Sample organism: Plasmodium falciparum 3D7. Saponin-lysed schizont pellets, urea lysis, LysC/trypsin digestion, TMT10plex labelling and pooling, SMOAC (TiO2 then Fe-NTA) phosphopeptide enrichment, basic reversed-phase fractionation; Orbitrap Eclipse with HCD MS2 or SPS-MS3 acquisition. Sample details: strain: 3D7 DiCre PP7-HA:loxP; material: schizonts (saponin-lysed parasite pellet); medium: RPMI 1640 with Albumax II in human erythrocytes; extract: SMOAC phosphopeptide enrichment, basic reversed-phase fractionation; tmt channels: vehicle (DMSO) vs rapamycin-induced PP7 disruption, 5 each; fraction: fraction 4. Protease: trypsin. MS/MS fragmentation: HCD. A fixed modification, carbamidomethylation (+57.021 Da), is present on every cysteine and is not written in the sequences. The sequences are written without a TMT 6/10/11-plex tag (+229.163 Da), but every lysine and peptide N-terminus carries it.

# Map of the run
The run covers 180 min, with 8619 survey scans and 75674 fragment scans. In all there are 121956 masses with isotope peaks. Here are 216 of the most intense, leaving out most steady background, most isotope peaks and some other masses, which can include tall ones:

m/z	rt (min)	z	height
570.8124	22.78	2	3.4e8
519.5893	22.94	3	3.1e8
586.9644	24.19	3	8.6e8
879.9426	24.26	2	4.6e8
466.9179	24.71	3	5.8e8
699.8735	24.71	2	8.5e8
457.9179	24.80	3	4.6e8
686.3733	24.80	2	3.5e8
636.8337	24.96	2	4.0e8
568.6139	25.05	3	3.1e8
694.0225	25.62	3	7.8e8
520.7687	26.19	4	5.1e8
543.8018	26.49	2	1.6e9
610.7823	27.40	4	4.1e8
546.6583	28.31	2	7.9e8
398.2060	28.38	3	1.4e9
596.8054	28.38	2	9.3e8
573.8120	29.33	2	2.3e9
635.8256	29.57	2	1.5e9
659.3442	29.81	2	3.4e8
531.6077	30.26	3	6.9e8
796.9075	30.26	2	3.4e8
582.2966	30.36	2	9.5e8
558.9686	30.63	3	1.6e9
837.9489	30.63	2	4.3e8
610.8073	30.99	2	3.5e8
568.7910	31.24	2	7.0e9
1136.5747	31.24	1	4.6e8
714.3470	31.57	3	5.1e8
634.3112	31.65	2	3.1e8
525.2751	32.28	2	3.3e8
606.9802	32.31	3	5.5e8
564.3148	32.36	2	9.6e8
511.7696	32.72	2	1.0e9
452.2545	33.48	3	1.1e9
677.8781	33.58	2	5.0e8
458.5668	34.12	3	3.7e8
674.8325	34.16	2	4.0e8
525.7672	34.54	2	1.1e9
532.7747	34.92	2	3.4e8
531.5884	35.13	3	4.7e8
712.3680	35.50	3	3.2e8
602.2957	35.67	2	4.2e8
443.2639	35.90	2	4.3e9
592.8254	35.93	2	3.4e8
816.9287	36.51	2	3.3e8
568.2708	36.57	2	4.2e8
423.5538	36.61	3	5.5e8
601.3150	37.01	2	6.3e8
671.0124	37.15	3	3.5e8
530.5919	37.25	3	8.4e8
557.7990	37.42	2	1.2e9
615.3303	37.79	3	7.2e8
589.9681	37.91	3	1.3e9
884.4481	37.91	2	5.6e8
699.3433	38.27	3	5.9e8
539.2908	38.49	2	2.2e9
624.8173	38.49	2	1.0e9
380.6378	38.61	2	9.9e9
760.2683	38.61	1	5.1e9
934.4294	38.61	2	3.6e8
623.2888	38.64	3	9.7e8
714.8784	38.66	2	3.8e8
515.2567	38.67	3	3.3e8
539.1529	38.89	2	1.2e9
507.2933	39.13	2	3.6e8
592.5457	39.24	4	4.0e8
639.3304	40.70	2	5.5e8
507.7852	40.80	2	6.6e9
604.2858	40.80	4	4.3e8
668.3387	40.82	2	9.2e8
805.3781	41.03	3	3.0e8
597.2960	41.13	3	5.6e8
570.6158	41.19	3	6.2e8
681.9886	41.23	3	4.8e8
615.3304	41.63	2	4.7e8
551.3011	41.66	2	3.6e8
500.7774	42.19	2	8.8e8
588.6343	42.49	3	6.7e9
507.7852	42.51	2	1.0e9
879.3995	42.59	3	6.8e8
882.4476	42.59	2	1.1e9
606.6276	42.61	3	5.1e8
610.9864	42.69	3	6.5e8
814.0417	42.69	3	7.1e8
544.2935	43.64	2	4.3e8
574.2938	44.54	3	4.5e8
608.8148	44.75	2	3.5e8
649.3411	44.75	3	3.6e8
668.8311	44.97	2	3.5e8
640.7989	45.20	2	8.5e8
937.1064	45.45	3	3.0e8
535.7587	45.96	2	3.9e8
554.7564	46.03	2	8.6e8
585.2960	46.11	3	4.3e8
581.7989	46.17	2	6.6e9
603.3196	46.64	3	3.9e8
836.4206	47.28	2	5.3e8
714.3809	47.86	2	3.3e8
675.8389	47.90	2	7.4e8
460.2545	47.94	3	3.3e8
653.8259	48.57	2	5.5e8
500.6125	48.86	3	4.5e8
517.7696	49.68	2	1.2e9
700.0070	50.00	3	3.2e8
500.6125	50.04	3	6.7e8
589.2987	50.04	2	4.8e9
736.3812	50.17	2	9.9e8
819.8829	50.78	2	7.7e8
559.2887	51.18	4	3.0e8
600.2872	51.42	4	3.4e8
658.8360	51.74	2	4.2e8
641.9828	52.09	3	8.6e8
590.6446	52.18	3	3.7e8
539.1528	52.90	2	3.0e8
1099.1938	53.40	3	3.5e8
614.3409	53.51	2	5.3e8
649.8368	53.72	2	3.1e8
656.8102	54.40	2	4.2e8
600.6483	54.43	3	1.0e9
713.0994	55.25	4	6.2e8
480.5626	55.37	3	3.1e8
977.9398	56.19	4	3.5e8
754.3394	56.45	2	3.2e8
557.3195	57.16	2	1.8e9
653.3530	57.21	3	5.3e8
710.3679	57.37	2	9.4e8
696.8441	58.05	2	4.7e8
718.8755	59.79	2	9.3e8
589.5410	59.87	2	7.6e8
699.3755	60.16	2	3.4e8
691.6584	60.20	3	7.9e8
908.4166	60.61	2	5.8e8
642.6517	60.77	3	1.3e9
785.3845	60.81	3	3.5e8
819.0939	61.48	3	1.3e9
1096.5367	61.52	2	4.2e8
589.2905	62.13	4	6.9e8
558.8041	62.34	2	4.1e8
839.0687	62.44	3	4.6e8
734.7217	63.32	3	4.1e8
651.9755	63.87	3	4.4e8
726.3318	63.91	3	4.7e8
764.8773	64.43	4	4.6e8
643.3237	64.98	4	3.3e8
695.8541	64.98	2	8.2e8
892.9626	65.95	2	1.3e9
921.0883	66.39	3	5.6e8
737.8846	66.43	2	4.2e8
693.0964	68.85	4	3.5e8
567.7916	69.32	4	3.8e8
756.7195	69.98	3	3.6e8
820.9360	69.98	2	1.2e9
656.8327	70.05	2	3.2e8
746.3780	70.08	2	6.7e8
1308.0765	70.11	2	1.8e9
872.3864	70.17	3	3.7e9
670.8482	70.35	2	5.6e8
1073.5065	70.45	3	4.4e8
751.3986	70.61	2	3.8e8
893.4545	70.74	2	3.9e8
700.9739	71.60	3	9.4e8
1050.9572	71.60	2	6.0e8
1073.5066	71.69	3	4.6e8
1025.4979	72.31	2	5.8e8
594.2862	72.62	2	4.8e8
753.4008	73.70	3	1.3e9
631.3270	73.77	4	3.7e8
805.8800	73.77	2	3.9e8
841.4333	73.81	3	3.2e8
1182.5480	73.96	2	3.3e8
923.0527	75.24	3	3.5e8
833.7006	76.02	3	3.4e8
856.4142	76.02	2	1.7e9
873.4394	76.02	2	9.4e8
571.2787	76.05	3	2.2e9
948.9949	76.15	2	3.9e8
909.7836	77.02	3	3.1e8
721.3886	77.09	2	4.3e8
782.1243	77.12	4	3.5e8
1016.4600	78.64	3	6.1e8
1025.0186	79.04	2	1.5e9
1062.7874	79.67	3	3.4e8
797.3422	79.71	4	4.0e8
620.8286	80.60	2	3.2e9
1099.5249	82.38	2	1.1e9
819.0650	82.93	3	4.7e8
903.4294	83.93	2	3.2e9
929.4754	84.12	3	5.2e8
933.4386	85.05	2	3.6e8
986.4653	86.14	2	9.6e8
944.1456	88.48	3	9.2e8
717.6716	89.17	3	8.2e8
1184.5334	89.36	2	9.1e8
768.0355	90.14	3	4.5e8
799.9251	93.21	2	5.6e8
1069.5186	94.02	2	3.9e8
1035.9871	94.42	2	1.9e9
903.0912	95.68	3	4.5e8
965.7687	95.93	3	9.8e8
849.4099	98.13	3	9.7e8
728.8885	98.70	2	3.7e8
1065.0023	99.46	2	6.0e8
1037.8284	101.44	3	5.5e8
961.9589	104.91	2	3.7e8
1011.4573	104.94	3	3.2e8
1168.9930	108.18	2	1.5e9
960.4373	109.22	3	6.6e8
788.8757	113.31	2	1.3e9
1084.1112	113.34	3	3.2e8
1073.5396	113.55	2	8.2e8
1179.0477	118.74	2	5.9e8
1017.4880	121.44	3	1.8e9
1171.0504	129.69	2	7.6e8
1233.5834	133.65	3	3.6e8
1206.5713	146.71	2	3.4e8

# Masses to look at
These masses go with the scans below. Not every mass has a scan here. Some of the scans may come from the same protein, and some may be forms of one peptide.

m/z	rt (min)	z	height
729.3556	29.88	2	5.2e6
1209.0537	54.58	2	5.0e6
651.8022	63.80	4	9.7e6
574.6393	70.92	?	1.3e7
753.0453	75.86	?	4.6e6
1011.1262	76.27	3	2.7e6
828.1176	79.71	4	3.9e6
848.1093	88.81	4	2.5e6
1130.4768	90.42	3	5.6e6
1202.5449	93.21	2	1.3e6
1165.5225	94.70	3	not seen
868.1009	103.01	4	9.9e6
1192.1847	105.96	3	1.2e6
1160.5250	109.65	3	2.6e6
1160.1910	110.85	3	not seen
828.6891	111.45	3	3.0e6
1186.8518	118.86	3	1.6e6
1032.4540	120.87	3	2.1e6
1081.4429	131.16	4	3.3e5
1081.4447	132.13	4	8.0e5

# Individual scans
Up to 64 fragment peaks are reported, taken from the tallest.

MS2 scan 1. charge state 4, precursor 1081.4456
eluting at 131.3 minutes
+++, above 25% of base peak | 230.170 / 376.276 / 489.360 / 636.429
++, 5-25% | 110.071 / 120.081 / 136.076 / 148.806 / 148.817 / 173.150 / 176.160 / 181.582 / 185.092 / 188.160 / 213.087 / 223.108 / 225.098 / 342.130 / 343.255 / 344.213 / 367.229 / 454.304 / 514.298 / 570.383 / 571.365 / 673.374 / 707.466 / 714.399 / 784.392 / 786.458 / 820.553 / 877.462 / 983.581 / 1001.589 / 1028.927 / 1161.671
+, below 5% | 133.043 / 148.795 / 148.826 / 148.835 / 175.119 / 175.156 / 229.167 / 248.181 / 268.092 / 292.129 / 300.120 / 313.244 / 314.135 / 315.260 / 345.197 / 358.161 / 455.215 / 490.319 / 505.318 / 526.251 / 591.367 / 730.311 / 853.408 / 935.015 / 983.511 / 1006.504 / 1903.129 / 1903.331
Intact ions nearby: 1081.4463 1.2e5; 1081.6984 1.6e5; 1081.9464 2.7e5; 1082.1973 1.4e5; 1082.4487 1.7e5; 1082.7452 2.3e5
Proposed peptide: HFSS(+79.97)NSS(+79.97)EDSETFSHSDVSYQCSS(+79.97)PDELAFLK, 0.10; alternatively HFSS(+79.97)NS(+79.97)SEDSETFSHSDVSYQCSS(+79.97)PDELAFLK, 0.10; alternatively HFSSNS(+79.97)S(+79.97)EDSETFSHSDVSYQCSS(+79.97)PDELAFLK, 0.05
The doubt is over which residue is modified.
Source protein: Phospholipid-transporting ATPase, putative (PF3D7_1223400, Q8I5I3), if the peptide is right
Peaks accounted for (first sequence):
| m/z | ion |
|---|---|
| 376.276 | y1+ |
| 489.360 | y2+ |
| 636.429 | y3+ |
| 707.466 | y4+ |
| 820.553 | y5+ |
| 1161.671 | y8+ |
| 367.229 | b1+ |
| 514.298 | b2+ |
| 784.392 | b5-H3PO4+ |
| 342.130 | internal PDE |
| 358.161 | internal DEL |
| 455.215 | internal PDEL |
| 526.251 | internal PDELA |
| 110.071 | H immonium |
| 120.081 | F immonium |
| 133.043 | C(cam) immonium |
| 136.076 | Y immonium |
| 230.170 | whole tag |

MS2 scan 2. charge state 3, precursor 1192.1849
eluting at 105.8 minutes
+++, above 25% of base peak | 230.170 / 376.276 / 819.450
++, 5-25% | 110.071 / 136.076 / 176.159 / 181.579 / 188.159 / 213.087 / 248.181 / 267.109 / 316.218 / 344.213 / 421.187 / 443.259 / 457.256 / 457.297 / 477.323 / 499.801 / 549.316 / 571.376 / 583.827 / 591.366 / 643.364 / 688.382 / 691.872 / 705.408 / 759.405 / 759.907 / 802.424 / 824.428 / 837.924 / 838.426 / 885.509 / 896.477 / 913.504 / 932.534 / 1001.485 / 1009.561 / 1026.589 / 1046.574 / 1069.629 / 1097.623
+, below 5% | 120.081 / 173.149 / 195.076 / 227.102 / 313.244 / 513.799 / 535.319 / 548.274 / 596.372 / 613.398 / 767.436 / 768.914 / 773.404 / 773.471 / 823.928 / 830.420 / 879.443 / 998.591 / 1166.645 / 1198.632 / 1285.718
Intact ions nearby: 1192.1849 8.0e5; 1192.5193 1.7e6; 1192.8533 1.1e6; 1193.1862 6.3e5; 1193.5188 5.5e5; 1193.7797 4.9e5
Proposed peptide: NLRNGELAS(+79.97)FSY(+79.97)EM(+15.99)ENTS(+79.97)NINNNTK, 0.25; alternatively NLRNGELAS(+79.97)FS(+79.97)YEM(+15.99)ENTS(+79.97)NINNNTK, 0.20; alternatively NLRNGELAS(+79.97)FS(+79.97)Y(+79.97)EM(+15.99)ENTSNINNNTK, 0.15; alternatively NLRNGELAS(+79.97)FSYEM(+15.99)ENT(+79.97)S(+79.97)NINNNTK, 0.10
The doubt is over which residue is modified.
Source protein: Phospholipid-transporting ATPase, putative (PF3D7_1223400, Q8I5I3), if the peptide is right
Peaks accounted for (first sequence):
| m/z | ion |
|---|---|
| 376.276 | y1+ |
| 477.323 | y2+ |
| 591.366 | y3+ |
| 705.408 | y4+ |
| 819.450 | y5+ |
| 932.534 | y6+ |
| 1046.574 | y7+ |
| 344.213 | b1+ |
| 457.297 | b2+ |
| 613.398 | b3+ |
| 913.504 | b6+ |
| 457.256 | b6++ |
| 1026.589 | b7+ |
| 513.799 | b7++ |
| 1097.623 | b8+ |
| 549.316 | b8++ |
| 688.382 | y4-NH3+ |
| 802.424 | y5-NH3+ |
| 596.372 | b3-NH3+ |
| 767.436 | b5-NH3+ |
| 896.477 | b6-NH3+ |
| 1009.561 | b7-NH3+ |
| 1166.645 | b9-H3PO4+ |
| 583.827 | b9-H3PO4++ |
| 316.218 | a1+ |
| 885.509 | a6+ |
| 998.591 | a7+ |
| 1069.629 | a8+ |
| 120.081 | F immonium |
| 136.076 | Y immonium |
| 230.170 | whole tag |

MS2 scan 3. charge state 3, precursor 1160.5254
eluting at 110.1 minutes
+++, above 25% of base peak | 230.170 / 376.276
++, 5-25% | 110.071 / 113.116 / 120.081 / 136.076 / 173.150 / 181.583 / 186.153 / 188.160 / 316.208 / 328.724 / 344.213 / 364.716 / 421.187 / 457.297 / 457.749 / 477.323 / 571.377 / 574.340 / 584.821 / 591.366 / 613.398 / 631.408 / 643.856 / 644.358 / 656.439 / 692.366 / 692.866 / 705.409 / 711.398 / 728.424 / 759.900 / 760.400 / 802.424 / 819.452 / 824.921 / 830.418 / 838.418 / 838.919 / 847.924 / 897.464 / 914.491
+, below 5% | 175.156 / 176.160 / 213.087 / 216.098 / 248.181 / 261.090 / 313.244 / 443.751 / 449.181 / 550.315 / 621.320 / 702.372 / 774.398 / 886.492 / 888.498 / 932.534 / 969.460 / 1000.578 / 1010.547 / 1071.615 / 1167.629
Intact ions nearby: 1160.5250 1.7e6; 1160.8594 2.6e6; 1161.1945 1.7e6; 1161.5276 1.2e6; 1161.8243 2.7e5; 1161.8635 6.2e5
Proposed peptide: NLRN(+0.98)GELAS(+79.97)FSYEMENT(+79.97)SNINNNTK, 0.90
Source protein: Phospholipid-transporting ATPase, putative (PF3D7_1223400, Q8I5I3)
Peaks accounted for:
| m/z | ion |
|---|---|
| 376.276 | y1+ |
| 477.323 | y2+ |
| 591.366 | y3+ |
| 705.409 | y4+ |
| 819.452 | y5+ |
| 932.534 | y6+ |
| 344.213 | b1+ |
| 457.297 | b2+ |
| 613.398 | b3+ |
| 728.424 | b4+ |
| 364.716 | b4++ |
| 914.491 | b6+ |
| 457.749 | b6++ |
| 574.340 | y3-NH3+ |
| 802.424 | y5-NH3+ |
| 711.398 | b4-NH3+ |
| 897.464 | b6-NH3+ |
| 1010.547 | b7-NH3+ |
| 1167.629 | b9-H3PO4+ |
| 886.492 | a6+ |
| 120.081 | F immonium |
| 136.076 | Y immonium |
| 230.170 | whole tag |

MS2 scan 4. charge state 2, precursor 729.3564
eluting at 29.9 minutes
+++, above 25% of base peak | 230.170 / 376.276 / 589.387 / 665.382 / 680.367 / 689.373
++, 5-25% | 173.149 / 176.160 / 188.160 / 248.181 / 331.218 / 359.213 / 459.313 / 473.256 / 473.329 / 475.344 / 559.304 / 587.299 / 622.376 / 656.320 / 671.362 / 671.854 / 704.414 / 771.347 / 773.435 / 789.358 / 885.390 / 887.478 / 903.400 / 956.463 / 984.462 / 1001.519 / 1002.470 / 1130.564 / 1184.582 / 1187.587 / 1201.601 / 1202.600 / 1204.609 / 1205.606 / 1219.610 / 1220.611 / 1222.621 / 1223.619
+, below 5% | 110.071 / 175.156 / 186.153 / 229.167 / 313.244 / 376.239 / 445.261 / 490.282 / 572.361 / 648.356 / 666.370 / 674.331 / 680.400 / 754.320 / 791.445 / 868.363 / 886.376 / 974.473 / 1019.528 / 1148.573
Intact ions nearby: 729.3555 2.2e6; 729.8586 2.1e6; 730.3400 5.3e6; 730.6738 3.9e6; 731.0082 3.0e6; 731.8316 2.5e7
Proposed peptide: ENNS(+79.97)DNVK, 0.99
Source protein: Phospholipid-transporting ATPase, putative (PF3D7_1223400, Q8I5I3)
Peaks accounted for:
| m/z | ion |
|---|---|
| 376.276 | y1+ |
| 475.344 | y2+ |
| 589.387 | y3+ |
| 704.414 | y4+ |
| 359.213 | b1+ |
| 473.256 | b2+ |
| 587.299 | b3+ |
| 572.361 | y3-NH3+ |
| 773.435 | y5-H3PO4+ |
| 887.478 | y6-H3PO4+ |
| 1001.519 | y7-H3PO4+ |
| 656.320 | b4-H3PO4+ |
| 771.347 | b5-H3PO4+ |
| 885.390 | b6-H3PO4+ |
| 984.462 | b7-H3PO4+ |
| 331.218 | a1+ |
| 445.261 | a2+ |
| 559.304 | a3+ |
| 680.367 | parent-H3PO4++ |
| 230.170 | whole tag |

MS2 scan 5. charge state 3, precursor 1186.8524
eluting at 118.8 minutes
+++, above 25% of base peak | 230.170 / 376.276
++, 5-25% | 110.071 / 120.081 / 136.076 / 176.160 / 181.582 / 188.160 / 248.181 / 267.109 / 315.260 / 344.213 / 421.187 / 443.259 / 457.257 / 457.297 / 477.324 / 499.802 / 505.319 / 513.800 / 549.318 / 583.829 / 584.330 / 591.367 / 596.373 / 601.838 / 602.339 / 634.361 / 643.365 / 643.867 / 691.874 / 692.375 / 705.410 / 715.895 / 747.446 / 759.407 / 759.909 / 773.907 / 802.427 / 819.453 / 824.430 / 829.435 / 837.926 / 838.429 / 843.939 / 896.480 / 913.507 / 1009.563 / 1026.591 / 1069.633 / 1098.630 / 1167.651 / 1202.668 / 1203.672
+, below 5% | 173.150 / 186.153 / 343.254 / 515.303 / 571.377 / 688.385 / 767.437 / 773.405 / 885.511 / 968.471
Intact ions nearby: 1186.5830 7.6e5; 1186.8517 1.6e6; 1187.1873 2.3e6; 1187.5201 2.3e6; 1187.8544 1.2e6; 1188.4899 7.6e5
Proposed peptide: NLRNGELAS(+79.97)FSY(+79.97)EMENTS(+79.97)NINNNTK, 0.20; alternatively NLRNGELAS(+79.97)FSY(+79.97)EMENT(+79.97)SNINNNTK, 0.15; alternatively NLRNGELAS(+79.97)FS(+79.97)Y(+79.97)EMENTSNINNNTK, 0.15; alternatively NLRNGELAS(+79.97)FS(+79.97)YEMENTS(+79.97)NINNNTK, 0.10
The doubt is over which residue is modified.
Source protein: Phospholipid-transporting ATPase, putative (PF3D7_1223400, Q8I5I3), if the peptide is right
Peaks accounted for (first sequence):
| m/z | ion |
|---|---|
| 376.276 | y1+ |
| 477.324 | y2+ |
| 591.367 | y3+ |
| 705.410 | y4+ |
| 819.453 | y5+ |
| 344.213 | b1+ |
| 457.297 | b2+ |
| 913.507 | b6+ |
| 457.257 | b6++ |
| 1026.591 | b7+ |
| 513.800 | b7++ |
| 549.318 | b8++ |
| 688.385 | y4-NH3+ |
| 802.427 | y5-NH3+ |
| 596.373 | b3-NH3+ |
| 767.437 | b5-NH3+ |
| 896.480 | b6-NH3+ |
| 1009.563 | b7-NH3+ |
| 583.829 | b9-H3PO4++ |
| 885.511 | a6+ |
| 120.081 | F immonium |
| 136.076 | Y immonium |
| 230.170 | whole tag |
| 584.330 | b9-H3PO4++ 13C |

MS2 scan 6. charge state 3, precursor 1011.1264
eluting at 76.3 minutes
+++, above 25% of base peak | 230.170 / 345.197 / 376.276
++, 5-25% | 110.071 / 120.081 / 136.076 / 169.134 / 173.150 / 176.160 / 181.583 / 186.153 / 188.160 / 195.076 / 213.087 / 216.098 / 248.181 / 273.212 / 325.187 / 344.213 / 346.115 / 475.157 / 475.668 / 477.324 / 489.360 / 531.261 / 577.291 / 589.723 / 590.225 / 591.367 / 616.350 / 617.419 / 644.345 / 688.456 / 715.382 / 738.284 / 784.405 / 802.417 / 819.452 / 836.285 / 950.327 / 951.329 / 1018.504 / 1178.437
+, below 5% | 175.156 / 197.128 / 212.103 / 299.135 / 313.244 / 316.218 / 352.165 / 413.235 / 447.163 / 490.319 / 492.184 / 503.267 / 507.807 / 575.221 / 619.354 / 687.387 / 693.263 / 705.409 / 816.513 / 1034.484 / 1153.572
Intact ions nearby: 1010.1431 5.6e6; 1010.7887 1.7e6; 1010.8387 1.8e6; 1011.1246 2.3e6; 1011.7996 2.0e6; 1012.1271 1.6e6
Proposed peptide: NGELASFSYEM(+15.99)ENTS(+79.97)NINNNTK, 0.30; alternatively NGELASFSY(+79.97)EM(+15.99)ENTSNINNNTK, 0.25; alternatively NGELASFSYEM(+15.99)ENT(+79.97)SNINNNTK, 0.20; alternatively NGELASFS(+79.97)YEM(+15.99)ENTSNINNNTK, 0.10
The doubt is over which residue is modified.
Source protein: Phospholipid-transporting ATPase, putative (PF3D7_1223400, Q8I5I3)
Peaks accounted for (first sequence):
| m/z | ion |
|---|---|
| 376.276 | y1+ |
| 477.324 | y2+ |
| 591.367 | y3+ |
| 705.409 | y4+ |
| 819.452 | y5+ |
| 344.213 | b1+ |
| 784.405 | b6-NH3+ |
| 1018.504 | b8-NH3+ |
| 316.218 | a1+ |
| 120.081 | F immonium |
| 136.076 | Y immonium |
| 230.170 | whole tag |

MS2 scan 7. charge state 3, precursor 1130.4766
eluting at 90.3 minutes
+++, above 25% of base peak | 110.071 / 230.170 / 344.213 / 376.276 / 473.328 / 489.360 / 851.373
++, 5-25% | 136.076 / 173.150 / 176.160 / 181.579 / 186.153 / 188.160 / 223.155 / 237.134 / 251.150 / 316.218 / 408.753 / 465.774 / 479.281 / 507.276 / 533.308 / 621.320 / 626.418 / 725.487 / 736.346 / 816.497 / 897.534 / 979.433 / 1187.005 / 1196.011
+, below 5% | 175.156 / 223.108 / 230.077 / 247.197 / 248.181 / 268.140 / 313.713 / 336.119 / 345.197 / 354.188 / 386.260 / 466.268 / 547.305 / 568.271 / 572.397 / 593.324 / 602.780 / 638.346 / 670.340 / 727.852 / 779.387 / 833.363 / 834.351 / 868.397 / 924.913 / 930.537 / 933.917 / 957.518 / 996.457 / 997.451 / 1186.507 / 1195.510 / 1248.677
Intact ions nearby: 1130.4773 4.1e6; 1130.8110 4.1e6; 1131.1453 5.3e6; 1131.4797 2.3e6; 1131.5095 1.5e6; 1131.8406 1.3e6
Proposed peptide: NYNDDQRS(+79.97)LS(+79.97)NYS(+79.97)DTSYGDVHLK, 0.30; alternatively NYNDDQRS(+79.97)LSNY(+79.97)S(+79.97)DTSYGDVHLK, 0.25; alternatively NYNDDQRS(+79.97)LS(+79.97)NY(+79.97)SDTSYGDVHLK, 0.25
The doubt is over which residue is modified.
Source protein: Phospholipid-transporting ATPase, putative (PF3D7_1223400, Q8I5I3), if the peptide is right
Peaks accounted for (first sequence):
| m/z | ion |
|---|---|
| 376.276 | y1+ |
| 489.360 | y2+ |
| 626.418 | y3+ |
| 313.713 | y3++ |
| 725.487 | y4+ |
| 897.534 | y6+ |
| 1248.677 | y9+ |
| 344.213 | b1+ |
| 507.276 | b2+ |
| 621.320 | b3+ |
| 736.346 | b4+ |
| 851.373 | b5+ |
| 979.433 | b6+ |
| 568.271 | b7++ |
| 833.363 | b5-H2O+ |
| 834.351 | b5-NH3+ |
| 602.780 | b8-H3PO4++ |
| 316.218 | a1+ |
| 479.281 | a2+ |
| 593.324 | a3+ |
| 223.155 | internal HL-CO |
| 230.077 | internal ND |
| 237.134 | internal VH |
| 251.150 | internal HL |
| 336.119 | internal YGD |
| 110.071 | H immonium |
| 136.076 | Y immonium |
| 230.170 | whole tag |

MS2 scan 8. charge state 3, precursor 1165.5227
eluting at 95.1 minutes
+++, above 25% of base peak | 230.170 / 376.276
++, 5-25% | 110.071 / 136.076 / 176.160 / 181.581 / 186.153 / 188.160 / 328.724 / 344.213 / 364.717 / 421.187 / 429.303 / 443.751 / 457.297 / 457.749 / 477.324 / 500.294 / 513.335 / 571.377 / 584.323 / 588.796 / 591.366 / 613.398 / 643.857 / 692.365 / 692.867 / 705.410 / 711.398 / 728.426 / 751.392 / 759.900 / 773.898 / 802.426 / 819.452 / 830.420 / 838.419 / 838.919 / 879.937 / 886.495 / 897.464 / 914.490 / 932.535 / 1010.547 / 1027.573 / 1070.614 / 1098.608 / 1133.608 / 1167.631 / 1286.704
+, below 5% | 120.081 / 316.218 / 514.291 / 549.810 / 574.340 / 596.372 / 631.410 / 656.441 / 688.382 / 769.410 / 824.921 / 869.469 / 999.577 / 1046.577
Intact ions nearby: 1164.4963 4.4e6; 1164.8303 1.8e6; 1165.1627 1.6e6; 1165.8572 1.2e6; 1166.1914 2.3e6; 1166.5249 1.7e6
Proposed peptide: NLRNGELASFS(+79.97)Y(+79.97)EM(+15.99)ENTSNINNNTK, 0.30; alternatively NLRNGELASFSY(+79.97)EM(+15.99)ENT(+79.97)SNINNNTK, 0.25; alternatively NLRNGELASFS(+79.97)YEM(+15.99)ENT(+79.97)SNINNNTK, 0.10; alternatively NLRNGELASFSY(+79.97)EM(+15.99)ENTS(+79.97)NINNNTK, 0.05
The doubt is over which residue is modified.
Source protein: Phospholipid-transporting ATPase, putative (PF3D7_1223400, Q8I5I3), if the peptide is right
Peaks accounted for (first sequence):
| m/z | ion |
|---|---|
| 376.276 | y1+ |
| 477.324 | y2+ |
| 591.366 | y3+ |
| 705.410 | y4+ |
| 819.452 | y5+ |
| 932.535 | y6+ |
| 1046.577 | y7+ |
| 1133.608 | y8+ |
| 344.213 | b1+ |
| 457.297 | b2+ |
| 613.398 | b3+ |
| 574.340 | y3-NH3+ |
| 688.382 | y4-NH3+ |
| 802.426 | y5-NH3+ |
| 596.372 | b3-NH3+ |
| 1167.631 | b9-NH3+ |
| 584.323 | b9-NH3++ |
| 316.218 | a1+ |
| 429.303 | a2+ |
| 120.081 | F immonium |
| 136.076 | Y immonium |
| 230.170 | whole tag |

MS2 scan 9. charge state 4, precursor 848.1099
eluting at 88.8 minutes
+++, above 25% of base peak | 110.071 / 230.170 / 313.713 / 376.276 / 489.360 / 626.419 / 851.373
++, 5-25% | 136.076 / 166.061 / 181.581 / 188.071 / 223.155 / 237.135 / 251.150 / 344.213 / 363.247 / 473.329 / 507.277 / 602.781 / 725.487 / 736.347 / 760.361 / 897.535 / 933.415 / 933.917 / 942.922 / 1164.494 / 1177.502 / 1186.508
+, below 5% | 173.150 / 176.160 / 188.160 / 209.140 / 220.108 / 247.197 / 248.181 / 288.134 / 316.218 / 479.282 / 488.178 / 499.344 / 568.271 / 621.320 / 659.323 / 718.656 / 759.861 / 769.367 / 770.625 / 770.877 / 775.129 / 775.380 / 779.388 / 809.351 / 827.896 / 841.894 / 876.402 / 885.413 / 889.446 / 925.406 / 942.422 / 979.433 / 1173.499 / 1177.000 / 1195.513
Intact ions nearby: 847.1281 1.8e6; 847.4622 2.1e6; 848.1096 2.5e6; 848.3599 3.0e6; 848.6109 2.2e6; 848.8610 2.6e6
Proposed peptide: NYNDDQRS(+79.97)LSNYSDTS(+79.97)Y(+79.97)GDVHLK, 0.25; alternatively NYNDDQRS(+79.97)LSNYSDT(+79.97)S(+79.97)YGDVHLK, 0.20; alternatively NYNDDQRS(+79.97)LSNYSDT(+79.97)SY(+79.97)GDVHLK, 0.15; alternatively NYNDDQRS(+79.97)LSNYS(+79.97)DTS(+79.97)YGDVHLK, 0.05
The doubt is over which residue is modified.
Source protein: Phospholipid-transporting ATPase, putative (PF3D7_1223400, Q8I5I3), if the peptide is right
Peaks accounted for (first sequence):
| m/z | ion |
|---|---|
| 376.276 | y1+ |
| 489.360 | y2+ |
| 626.419 | y3+ |
| 313.713 | y3++ |
| 725.487 | y4+ |
| 363.247 | y4++ |
| 897.535 | y6+ |
| 344.213 | b1+ |
| 507.277 | b2+ |
| 621.320 | b3+ |
| 736.347 | b4+ |
| 851.373 | b5+ |
| 979.433 | b6+ |
| 568.271 | b7++ |
| 602.781 | b8-H3PO4++ |
| 659.323 | b9-H3PO4++ |
| 759.861 | b11-H3PO4++ |
| 942.422 | b14-H3PO4++ |
| 316.218 | a1+ |
| 479.282 | a2+ |
| 209.140 | internal VH-CO |
| 223.155 | internal HL-CO |
| 237.135 | internal VH |
| 251.150 | internal HL |
| 110.071 | H immonium |
| 136.076 | Y immonium |
| 230.170 | whole tag |
| 942.922 | b14-H3PO4++ 13C |

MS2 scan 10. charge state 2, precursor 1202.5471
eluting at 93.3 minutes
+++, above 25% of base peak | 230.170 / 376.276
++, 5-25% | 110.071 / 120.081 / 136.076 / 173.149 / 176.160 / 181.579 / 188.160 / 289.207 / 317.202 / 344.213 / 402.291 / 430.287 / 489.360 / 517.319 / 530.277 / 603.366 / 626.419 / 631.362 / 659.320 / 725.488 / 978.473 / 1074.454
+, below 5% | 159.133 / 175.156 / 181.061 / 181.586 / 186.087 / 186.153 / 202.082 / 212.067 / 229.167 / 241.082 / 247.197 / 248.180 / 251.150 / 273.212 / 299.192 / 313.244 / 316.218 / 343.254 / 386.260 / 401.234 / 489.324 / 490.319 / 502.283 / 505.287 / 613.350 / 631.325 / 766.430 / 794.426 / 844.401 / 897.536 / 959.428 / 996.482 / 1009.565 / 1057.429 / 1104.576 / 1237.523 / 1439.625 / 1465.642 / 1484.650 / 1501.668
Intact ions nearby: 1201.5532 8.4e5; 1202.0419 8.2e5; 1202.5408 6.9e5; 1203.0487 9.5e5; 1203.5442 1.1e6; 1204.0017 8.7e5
Proposed peptide: SLSNYSDT(+79.97)SY(+79.97)GDVHLK, 0.30; alternatively SLSNYSDT(+79.97)S(+79.97)YGDVHLK, 0.25; alternatively SLSNYSDTS(+79.97)Y(+79.97)GDVHLK, 0.20; alternatively SLSNYS(+79.97)DTSY(+79.97)GDVHLK, 0.10
The doubt is over which residue is modified.
Source protein: Phospholipid-transporting ATPase, putative (PF3D7_1223400, Q8I5I3)
Peaks accounted for (first sequence):
| m/z | ion |
|---|---|
| 376.276 | y1+ |
| 489.360 | y2+ |
| 626.419 | y3+ |
| 725.488 | y4+ |
| 897.536 | y6+ |
| 317.202 | b1+ |
| 430.287 | b2+ |
| 517.319 | b3+ |
| 631.362 | b4+ |
| 794.426 | b5+ |
| 996.482 | b7+ |
| 613.350 | b4-H2O+ |
| 978.473 | b7-H2O+ |
| 289.207 | a1+ |
| 402.291 | a2+ |
| 489.324 | a3+ |
| 603.366 | a4+ |
| 766.430 | a5+ |
| 202.082 | internal SN |
| 251.150 | internal HL |
| 110.071 | H immonium |
| 136.076 | Y immonium |
| 230.170 | whole tag |

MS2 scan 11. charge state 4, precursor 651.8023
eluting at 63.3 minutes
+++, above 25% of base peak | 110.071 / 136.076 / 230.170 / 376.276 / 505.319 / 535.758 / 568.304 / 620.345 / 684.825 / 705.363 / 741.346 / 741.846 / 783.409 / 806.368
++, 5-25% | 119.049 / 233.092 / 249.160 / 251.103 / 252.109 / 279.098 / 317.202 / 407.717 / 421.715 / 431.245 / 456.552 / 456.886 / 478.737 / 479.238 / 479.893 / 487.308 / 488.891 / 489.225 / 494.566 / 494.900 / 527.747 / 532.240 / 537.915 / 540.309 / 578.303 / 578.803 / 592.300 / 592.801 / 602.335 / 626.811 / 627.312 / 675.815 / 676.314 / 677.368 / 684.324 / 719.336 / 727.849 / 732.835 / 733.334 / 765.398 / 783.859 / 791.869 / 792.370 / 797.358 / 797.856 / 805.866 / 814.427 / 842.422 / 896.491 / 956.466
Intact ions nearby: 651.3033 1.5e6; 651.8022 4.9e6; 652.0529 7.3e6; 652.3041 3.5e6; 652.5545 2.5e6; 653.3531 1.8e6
Proposed peptide: SNHHHNNIS(+79.97)DNELYDEK, 0.99
Source protein: Phospholipid-transporting ATPase, putative (PF3D7_1223400, Q8I5I3)
Peaks accounted for:
| m/z | ion |
|---|---|
| 376.276 | y1+ |
| 505.319 | y2+ |
| 620.345 | y3+ |
| 783.409 | y4+ |
| 896.491 | y5+ |
| 317.202 | b1+ |
| 431.245 | b2+ |
| 568.304 | b3+ |
| 705.363 | b4+ |
| 842.422 | b5+ |
| 421.715 | b5++ |
| 956.466 | b6+ |
| 478.737 | b6++ |
| 535.758 | b7++ |
| 592.300 | b8++ |
| 487.308 | y2-H2O+ |
| 602.335 | y3-H2O+ |
| 765.398 | y4-H2O+ |
| 626.811 | b9-H3PO4++ |
| 684.324 | b10-H3PO4++ |
| 741.346 | b11-H3PO4++ |
| 805.866 | b12-H3PO4++ |
| 540.309 | a3+ |
| 677.368 | a4+ |
| 814.427 | a5+ |
| 627.312 | parent-H3PO4++++ |
| 251.103 | internal YD-CO |
| 252.109 | internal NH |
| 279.098 | internal YD |
| 479.238 | internal HNNI |
| 110.071 | H immonium |
| 136.076 | Y immonium |
| 230.170 | whole tag |
| 592.801 | b8++ 13C |
| 684.825 | b10-H3PO4++ 13C |

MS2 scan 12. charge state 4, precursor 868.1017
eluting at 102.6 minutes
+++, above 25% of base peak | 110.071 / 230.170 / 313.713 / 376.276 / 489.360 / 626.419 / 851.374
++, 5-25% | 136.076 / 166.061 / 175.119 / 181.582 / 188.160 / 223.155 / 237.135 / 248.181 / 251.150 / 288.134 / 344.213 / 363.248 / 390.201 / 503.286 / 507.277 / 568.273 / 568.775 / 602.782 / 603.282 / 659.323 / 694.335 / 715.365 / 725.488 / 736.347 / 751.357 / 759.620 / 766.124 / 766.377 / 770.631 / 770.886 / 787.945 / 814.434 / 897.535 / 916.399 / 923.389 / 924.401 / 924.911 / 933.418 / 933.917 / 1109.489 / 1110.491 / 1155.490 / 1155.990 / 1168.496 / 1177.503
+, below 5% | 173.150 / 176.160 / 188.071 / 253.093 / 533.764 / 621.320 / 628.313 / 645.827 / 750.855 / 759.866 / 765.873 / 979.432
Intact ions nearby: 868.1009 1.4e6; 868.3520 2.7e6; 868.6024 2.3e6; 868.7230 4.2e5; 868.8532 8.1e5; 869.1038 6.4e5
Proposed peptide: NYNDDQRS(+79.97)LSNYS(+79.97)DTS(+79.97)Y(+79.97)GDVHLK, 0.10; alternatively NYNDDQRS(+79.97)LSNYSDT(+79.97)S(+79.97)Y(+79.97)GDVHLK, 0.10; alternatively NYNDDQRS(+79.97)LSNY(+79.97)S(+79.97)DTSY(+79.97)GDVHLK, 0.10; alternatively NYNDDQRS(+79.97)LSNYS(+79.97)DT(+79.97)S(+79.97)YGDVHLK, 0.10
The doubt is over which residue is modified.
Source protein: Phospholipid-transporting ATPase, putative (PF3D7_1223400, Q8I5I3), if the peptide is right
Peaks accounted for (first sequence):
| m/z | ion |
|---|---|
| 376.276 | y1+ |
| 489.360 | y2+ |
| 626.419 | y3+ |
| 313.713 | y3++ |
| 725.488 | y4+ |
| 363.248 | y4++ |
| 897.535 | y6+ |
| 344.213 | b1+ |
| 507.277 | b2+ |
| 621.320 | b3+ |
| 736.347 | b4+ |
| 851.374 | b5+ |
| 979.432 | b6+ |
| 568.273 | b7++ |
| 602.782 | b8-H3PO4++ |
| 659.323 | b9-H3PO4++ |
| 759.866 | b11-H3PO4++ |
| 223.155 | internal HL-CO |
| 237.135 | internal VH |
| 251.150 | internal HL |
| 110.071 | H immonium |
| 136.076 | Y immonium |
| 230.170 | whole tag |
| 568.775 | b7++ 13C |
| 603.282 | b8-H3PO4++ 13C |

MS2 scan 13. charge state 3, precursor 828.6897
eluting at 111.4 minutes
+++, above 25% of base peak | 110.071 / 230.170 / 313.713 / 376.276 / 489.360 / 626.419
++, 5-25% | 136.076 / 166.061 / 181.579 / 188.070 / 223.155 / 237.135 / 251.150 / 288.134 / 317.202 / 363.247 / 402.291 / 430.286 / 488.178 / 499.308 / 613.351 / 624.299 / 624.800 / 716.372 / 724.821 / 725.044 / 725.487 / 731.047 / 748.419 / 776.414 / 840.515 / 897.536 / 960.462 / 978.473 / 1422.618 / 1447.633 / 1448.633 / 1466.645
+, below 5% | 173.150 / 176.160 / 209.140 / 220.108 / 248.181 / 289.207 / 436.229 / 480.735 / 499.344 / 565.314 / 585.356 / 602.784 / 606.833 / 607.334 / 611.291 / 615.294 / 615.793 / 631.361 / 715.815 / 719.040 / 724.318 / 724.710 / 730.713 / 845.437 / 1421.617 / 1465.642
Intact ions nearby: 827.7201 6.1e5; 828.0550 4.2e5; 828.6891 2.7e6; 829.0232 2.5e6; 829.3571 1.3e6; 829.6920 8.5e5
Proposed peptide: SLS(+79.97)NYSDT(+79.97)S(+79.97)YGDVHLK, 0.60; alternatively SLSNYS(+79.97)DT(+79.97)S(+79.97)YGDVHLK, 0.20; alternatively SLS(+79.97)NYSDT(+79.97)SY(+79.97)GDVHLK, 0.05; alternatively SLS(+79.97)NYS(+79.97)DTS(+79.97)YGDVHLK, 0.05
The doubt is over which residue is modified.
Source protein: Phospholipid-transporting ATPase, putative (PF3D7_1223400, Q8I5I3)
Peaks accounted for (first sequence):
| m/z | ion |
|---|---|
| 376.276 | y1+ |
| 489.360 | y2+ |
| 626.419 | y3+ |
| 313.713 | y3++ |
| 725.487 | y4+ |
| 363.247 | y4++ |
| 840.515 | y5+ |
| 897.536 | y6+ |
| 317.202 | b1+ |
| 430.286 | b2+ |
| 565.314 | y8-H3PO4++ |
| 499.308 | b3-H3PO4+ |
| 613.351 | b4-H3PO4+ |
| 776.414 | b5-H3PO4+ |
| 978.473 | b7-H3PO4+ |
| 289.207 | a1+ |
| 402.291 | a2+ |
| 209.140 | internal VH-CO |
| 223.155 | internal HL-CO |
| 237.135 | internal VH |
| 251.150 | internal HL |
| 110.071 | H immonium |
| 136.076 | Y immonium |
| 230.170 | whole tag |

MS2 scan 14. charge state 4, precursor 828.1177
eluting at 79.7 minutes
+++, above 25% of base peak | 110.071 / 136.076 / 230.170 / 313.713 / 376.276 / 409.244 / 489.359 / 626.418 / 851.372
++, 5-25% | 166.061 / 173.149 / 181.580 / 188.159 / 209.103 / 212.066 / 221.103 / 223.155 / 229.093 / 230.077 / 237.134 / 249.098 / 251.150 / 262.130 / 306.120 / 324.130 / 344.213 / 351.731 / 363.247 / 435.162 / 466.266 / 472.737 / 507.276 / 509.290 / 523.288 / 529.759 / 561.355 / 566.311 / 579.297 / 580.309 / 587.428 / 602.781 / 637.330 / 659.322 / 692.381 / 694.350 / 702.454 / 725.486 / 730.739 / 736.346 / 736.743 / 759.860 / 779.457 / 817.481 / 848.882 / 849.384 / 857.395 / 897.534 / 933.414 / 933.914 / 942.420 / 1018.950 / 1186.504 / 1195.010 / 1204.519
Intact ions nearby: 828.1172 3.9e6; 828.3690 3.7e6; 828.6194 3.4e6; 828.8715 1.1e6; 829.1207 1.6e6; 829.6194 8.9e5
Proposed peptide: NYNDDQRS(+79.97)LSNYSDTSY(+79.97)GDVHLK, 0.30; alternatively NYNDDQRS(+79.97)LSNYSDTS(+79.97)YGDVHLK, 0.25; alternatively NYNDDQRS(+79.97)LSNYSDT(+79.97)SYGDVHLK, 0.25; alternatively NYNDDQRS(+79.97)LSNYS(+79.97)DTSYGDVHLK, 0.10
The doubt is over which residue is modified.
Source protein: Phospholipid-transporting ATPase, putative (PF3D7_1223400, Q8I5I3)
Peaks accounted for (first sequence):
| m/z | ion |
|---|---|
| 376.276 | y1+ |
| 489.359 | y2+ |
| 626.418 | y3+ |
| 313.713 | y3++ |
| 725.486 | y4+ |
| 363.247 | y4++ |
| 897.534 | y6+ |
| 344.213 | b1+ |
| 507.276 | b2+ |
| 736.346 | b4+ |
| 851.372 | b5+ |
| 602.781 | b8-H3PO4++ |
| 659.322 | b9-H3PO4++ |
| 759.860 | b11-H3PO4++ |
| 942.420 | b14-H3PO4++ |
| 223.155 | internal HL-CO |
| 230.077 | internal ND |
| 237.134 | internal VH |
| 251.150 | internal HL |
| 110.071 | H immonium |
| 136.076 | Y immonium |
| 230.170 | whole tag |

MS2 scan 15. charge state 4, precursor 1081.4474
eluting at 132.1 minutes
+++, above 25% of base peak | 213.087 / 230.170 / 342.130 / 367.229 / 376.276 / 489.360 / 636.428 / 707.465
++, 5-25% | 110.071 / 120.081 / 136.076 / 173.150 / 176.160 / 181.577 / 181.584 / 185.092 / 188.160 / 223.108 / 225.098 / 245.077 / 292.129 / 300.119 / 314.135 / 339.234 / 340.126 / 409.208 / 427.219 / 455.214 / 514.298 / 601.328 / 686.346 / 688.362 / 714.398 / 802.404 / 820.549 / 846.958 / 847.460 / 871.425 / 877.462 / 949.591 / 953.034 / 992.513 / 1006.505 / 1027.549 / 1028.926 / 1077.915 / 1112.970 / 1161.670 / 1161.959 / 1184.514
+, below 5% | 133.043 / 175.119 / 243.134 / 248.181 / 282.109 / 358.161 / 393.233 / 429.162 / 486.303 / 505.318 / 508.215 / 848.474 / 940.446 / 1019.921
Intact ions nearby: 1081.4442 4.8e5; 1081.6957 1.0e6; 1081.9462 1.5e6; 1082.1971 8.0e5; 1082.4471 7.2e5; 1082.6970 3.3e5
Proposed peptide: HFSSNS(+79.97)S(+79.97)EDSETFSHSDVSYQCSS(+79.97)PDELAFLK, 0.05; alternatively HFSSNS(+79.97)S(+79.97)EDS(+79.97)ETFSHSDVSYQCSSPDELAFLK, 0.05; alternatively HFSSNSS(+79.97)EDS(+79.97)ETFSHSDVSYQCSS(+79.97)PDELAFLK, 0.05; alternatively HFSSNS(+79.97)SEDS(+79.97)ETFSHSDVSYQCSS(+79.97)PDELAFLK, 0.05
The doubt is over which residue is modified.
Source protein: Phospholipid-transporting ATPase, putative (PF3D7_1223400, Q8I5I3), if the peptide is right
Peaks accounted for (first sequence):
| m/z | ion |
|---|---|
| 376.276 | y1+ |
| 489.360 | y2+ |
| 636.428 | y3+ |
| 707.465 | y4+ |
| 820.549 | y5+ |
| 949.591 | y6+ |
| 1161.670 | y8+ |
| 367.229 | b1+ |
| 514.298 | b2+ |
| 601.328 | b3+ |
| 688.362 | b4+ |
| 802.404 | b5+ |
| 871.425 | b6-H3PO4+ |
| 339.234 | a1+ |
| 486.303 | a2+ |
| 185.092 | internal PD-CO |
| 213.087 | internal PD |
| 225.098 | internal SH |
| 243.134 | internal EL |
| 245.077 | internal ED |
| 292.129 | internal YQ |
| 340.126 | internal HSD |
| 342.130 | internal PDE |
| 358.161 | internal DEL |
| 455.214 | internal PDEL |
| 110.071 | H immonium |
| 120.081 | F immonium |
| 133.043 | C(cam) immonium |
| 136.076 | Y immonium |
| 230.170 | whole tag |

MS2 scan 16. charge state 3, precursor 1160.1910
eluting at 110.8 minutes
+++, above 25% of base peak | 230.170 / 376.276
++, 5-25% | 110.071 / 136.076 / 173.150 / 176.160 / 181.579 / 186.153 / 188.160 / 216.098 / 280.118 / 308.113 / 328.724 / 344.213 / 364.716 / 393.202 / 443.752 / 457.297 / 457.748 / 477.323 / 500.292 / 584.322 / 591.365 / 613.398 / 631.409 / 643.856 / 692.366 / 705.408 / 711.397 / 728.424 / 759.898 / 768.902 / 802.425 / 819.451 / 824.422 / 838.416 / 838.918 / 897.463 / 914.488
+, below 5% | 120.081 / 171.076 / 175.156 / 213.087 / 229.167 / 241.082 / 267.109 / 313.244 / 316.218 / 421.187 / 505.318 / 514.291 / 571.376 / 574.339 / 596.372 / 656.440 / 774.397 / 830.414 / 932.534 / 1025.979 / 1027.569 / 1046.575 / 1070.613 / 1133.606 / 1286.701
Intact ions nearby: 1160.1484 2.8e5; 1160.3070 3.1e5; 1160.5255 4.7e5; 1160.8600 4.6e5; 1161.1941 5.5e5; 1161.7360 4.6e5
Proposed peptide: NLRNGELASFSY(+79.97)EMENT(+79.97)SNINNNTK, 0.25; alternatively NLRNGELASFS(+79.97)Y(+79.97)EMENTSNINNNTK, 0.20; alternatively NLRNGELAS(+79.97)FSY(+79.97)EMENTSNINNNTK, 0.10; alternatively NLRNGELAS(+79.97)FS(+79.97)YEMENTSNINNNTK, 0.10
The doubt is over which residue is modified.
Source protein: Phospholipid-transporting ATPase, putative (PF3D7_1223400, Q8I5I3), if the peptide is right
Peaks accounted for (first sequence):
| m/z | ion |
|---|---|
| 376.276 | y1+ |
| 477.323 | y2+ |
| 591.365 | y3+ |
| 705.408 | y4+ |
| 819.451 | y5+ |
| 932.534 | y6+ |
| 1046.575 | y7+ |
| 1133.606 | y8+ |
| 344.213 | b1+ |
| 457.297 | b2+ |
| 613.398 | b3+ |
| 574.339 | y3-NH3+ |
| 802.425 | y5-NH3+ |
| 596.372 | b3-NH3+ |
| 584.322 | b9-NH3++ |
| 316.218 | a1+ |
| 120.081 | F immonium |
| 136.076 | Y immonium |
| 230.170 | whole tag |

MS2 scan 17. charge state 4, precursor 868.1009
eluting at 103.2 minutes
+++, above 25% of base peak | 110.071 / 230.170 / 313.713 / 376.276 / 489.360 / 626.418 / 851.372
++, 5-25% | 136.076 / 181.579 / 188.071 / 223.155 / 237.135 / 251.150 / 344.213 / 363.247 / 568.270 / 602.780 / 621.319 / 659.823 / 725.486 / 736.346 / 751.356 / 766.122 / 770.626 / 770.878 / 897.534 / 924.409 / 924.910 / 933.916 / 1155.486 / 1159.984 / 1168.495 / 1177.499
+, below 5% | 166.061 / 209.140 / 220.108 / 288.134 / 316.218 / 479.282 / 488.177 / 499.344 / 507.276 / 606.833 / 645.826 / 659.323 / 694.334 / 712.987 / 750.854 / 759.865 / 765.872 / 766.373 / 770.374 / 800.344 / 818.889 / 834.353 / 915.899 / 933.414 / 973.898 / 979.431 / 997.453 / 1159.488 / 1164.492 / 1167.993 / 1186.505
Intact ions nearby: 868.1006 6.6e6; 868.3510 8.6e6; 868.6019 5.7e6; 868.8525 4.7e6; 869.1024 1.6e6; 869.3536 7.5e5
Proposed peptide: NYNDDQRS(+79.97)LSNYS(+79.97)DTS(+79.97)Y(+79.97)GDVHLK, 0.10; alternatively NYNDDQRS(+79.97)LSNYS(+79.97)DT(+79.97)S(+79.97)YGDVHLK, 0.10; alternatively NYNDDQRS(+79.97)LSNYS(+79.97)DT(+79.97)SY(+79.97)GDVHLK, 0.05; alternatively NYNDDQRS(+79.97)LSNYSDT(+79.97)S(+79.97)Y(+79.97)GDVHLK, 0.05
The doubt is over which residue is modified.
Source protein: Phospholipid-transporting ATPase, putative (PF3D7_1223400, Q8I5I3), if the peptide is right
Peaks accounted for (first sequence):
| m/z | ion |
|---|---|
| 376.276 | y1+ |
| 489.360 | y2+ |
| 626.418 | y3+ |
| 313.713 | y3++ |
| 725.486 | y4+ |
| 363.247 | y4++ |
| 897.534 | y6+ |
| 344.213 | b1+ |
| 507.276 | b2+ |
| 621.319 | b3+ |
| 736.346 | b4+ |
| 851.372 | b5+ |
| 979.431 | b6+ |
| 568.270 | b7++ |
| 834.353 | b5-NH3+ |
| 602.780 | b8-H3PO4++ |
| 659.323 | b9-H3PO4++ |
| 759.865 | b11-H3PO4++ |
| 316.218 | a1+ |
| 479.282 | a2+ |
| 209.140 | internal VH-CO |
| 223.155 | internal HL-CO |
| 237.135 | internal VH |
| 251.150 | internal HL |
| 110.071 | H immonium |
| 136.076 | Y immonium |
| 230.170 | whole tag |
| 659.823 | b9-H3PO4++ 13C |

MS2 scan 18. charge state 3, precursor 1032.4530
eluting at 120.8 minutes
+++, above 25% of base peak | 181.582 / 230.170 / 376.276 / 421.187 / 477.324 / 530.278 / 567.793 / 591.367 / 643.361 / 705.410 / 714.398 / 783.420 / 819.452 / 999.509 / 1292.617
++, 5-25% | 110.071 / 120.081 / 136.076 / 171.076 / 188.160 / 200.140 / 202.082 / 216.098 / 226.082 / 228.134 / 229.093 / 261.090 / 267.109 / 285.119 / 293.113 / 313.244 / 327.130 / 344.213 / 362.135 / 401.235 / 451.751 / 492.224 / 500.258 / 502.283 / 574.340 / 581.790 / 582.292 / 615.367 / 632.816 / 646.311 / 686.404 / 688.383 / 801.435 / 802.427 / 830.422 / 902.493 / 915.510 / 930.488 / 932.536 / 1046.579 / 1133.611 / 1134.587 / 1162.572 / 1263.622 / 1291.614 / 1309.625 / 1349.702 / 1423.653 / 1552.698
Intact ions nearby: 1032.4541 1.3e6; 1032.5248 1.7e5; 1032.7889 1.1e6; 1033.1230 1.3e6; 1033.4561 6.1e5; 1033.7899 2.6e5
Proposed peptide: NGELASFS(+79.97)YEMENT(+79.97)SNINNNTK, 0.45; alternatively NGELAS(+79.97)FSYEMENT(+79.97)SNINNNTK, 0.25; alternatively NGELASFS(+79.97)Y(+79.97)EMENTSNINNNTK, 0.10; alternatively NGELAS(+79.97)FS(+79.97)YEMENTSNINNNTK, 0.05
The doubt is over which residue is modified.
Source protein: Phospholipid-transporting ATPase, putative (PF3D7_1223400, Q8I5I3)
Peaks accounted for (first sequence):
| m/z | ion |
|---|---|
| 376.276 | y1+ |
| 477.324 | y2+ |
| 591.367 | y3+ |
| 705.410 | y4+ |
| 819.452 | y5+ |
| 932.536 | y6+ |
| 1046.579 | y7+ |
| 1133.611 | y8+ |
| 344.213 | b1+ |
| 401.235 | b2+ |
| 530.278 | b3+ |
| 643.361 | b4+ |
| 714.398 | b5+ |
| 801.435 | b6+ |
| 574.340 | y3-NH3+ |
| 688.383 | y4-NH3+ |
| 802.427 | y5-NH3+ |
| 915.510 | y6-NH3+ |
| 783.420 | b6-H2O+ |
| 930.488 | b7-H2O+ |
| 1309.625 | b10-H3PO4+ |
| 502.283 | a3+ |
| 615.367 | a4+ |
| 686.404 | a5+ |
| 200.140 | internal NI-CO |
| 202.082 | internal SN |
| 216.098 | internal NT |
| 228.134 | internal NI |
| 229.093 | internal NN |
| 261.090 | internal EM |
| 293.113 | internal YE |
| 120.081 | F immonium |
| 136.076 | Y immonium |
| 230.170 | whole tag |

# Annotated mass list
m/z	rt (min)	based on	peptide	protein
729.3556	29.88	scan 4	ENNS(+79.97)DNVK	Phospholipid-transporting ATPase, putative (Q8I5I3)
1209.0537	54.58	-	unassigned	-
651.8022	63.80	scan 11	SNHHHNNIS(+79.97)DNELYDEK	Phospholipid-transporting ATPase, putative (Q8I5I3)
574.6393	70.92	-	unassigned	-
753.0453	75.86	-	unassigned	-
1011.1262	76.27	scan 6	NGELASFSYEM(+15.99)ENTS(+79.97)NINNNTK (site uncertain)	Phospholipid-transporting ATPase, putative (Q8I5I3)
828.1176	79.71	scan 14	NYNDDQRS(+79.97)LSNYSDTSY(+79.97)GDVHLK (site uncertain)	Phospholipid-transporting ATPase, putative (Q8I5I3)
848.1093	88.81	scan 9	NYNDDQRS(+79.97)LSNYSDTS(+79.97)Y(+79.97)GDVHLK (only a guess)	Phospholipid-transporting ATPase, putative (Q8I5I3), if the peptide is right
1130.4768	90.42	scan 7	NYNDDQRS(+79.97)LS(+79.97)NYS(+79.97)DTSYGDVHLK (only a guess)	Phospholipid-transporting ATPase, putative (Q8I5I3), if the peptide is right
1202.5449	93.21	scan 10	SLSNYSDT(+79.97)SY(+79.97)GDVHLK (site uncertain)	Phospholipid-transporting ATPase, putative (Q8I5I3)
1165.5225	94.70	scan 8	NLRNGELASFS(+79.97)Y(+79.97)EM(+15.99)ENTSNINNNTK (only a guess)	Phospholipid-transporting ATPase, putative (Q8I5I3), if the peptide is right
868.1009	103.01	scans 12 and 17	NYNDDQRS(+79.97)LSNYS(+79.97)DTS(+79.97)Y(+79.97)GDVHLK (only a guess)	Phospholipid-transporting ATPase, putative (Q8I5I3), if the peptide is right
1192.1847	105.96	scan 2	NLRNGELAS(+79.97)FSY(+79.97)EM(+15.99)ENTS(+79.97)NINNNTK (only a guess)	Phospholipid-transporting ATPase, putative (Q8I5I3), if the peptide is right
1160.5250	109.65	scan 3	NLRN(+0.98)GELAS(+79.97)FSYEMENT(+79.97)SNINNNTK	Phospholipid-transporting ATPase, putative (Q8I5I3)
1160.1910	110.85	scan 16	NLRNGELASFSY(+79.97)EMENT(+79.97)SNINNNTK (only a guess)	Phospholipid-transporting ATPase, putative (Q8I5I3), if the peptide is right
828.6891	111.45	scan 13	SLS(+79.97)NYSDT(+79.97)S(+79.97)YGDVHLK (site uncertain)	Phospholipid-transporting ATPase, putative (Q8I5I3)
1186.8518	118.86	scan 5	NLRNGELAS(+79.97)FSY(+79.97)EMENTS(+79.97)NINNNTK (only a guess)	Phospholipid-transporting ATPase, putative (Q8I5I3), if the peptide is right
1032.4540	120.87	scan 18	NGELASFS(+79.97)YEMENT(+79.97)SNINNNTK (site uncertain)	Phospholipid-transporting ATPase, putative (Q8I5I3)
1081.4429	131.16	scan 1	HFSS(+79.97)NSS(+79.97)EDSETFSHSDVSYQCSS(+79.97)PDELAFLK (only a guess)	Phospholipid-transporting ATPase, putative (Q8I5I3), if the peptide is right
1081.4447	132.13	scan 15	HFSSNS(+79.97)S(+79.97)EDSETFSHSDVSYQCSS(+79.97)PDELAFLK (only a guess)	Phospholipid-transporting ATPase, putative (Q8I5I3), if the peptide is right

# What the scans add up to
- Scans 3, 4, 6, 10, 11, 13, 14 and 18: 6 peptides of Phospholipid-transporting ATPase, putative (PF3D7_1223400, Q8I5I3). These scans cover residues 815-839, 846-885 and 1031-1038 of its 1618 residues. Scans 1, 2, 5, 7, 8, 9, 12, 15, 16 and 17 may belong here too.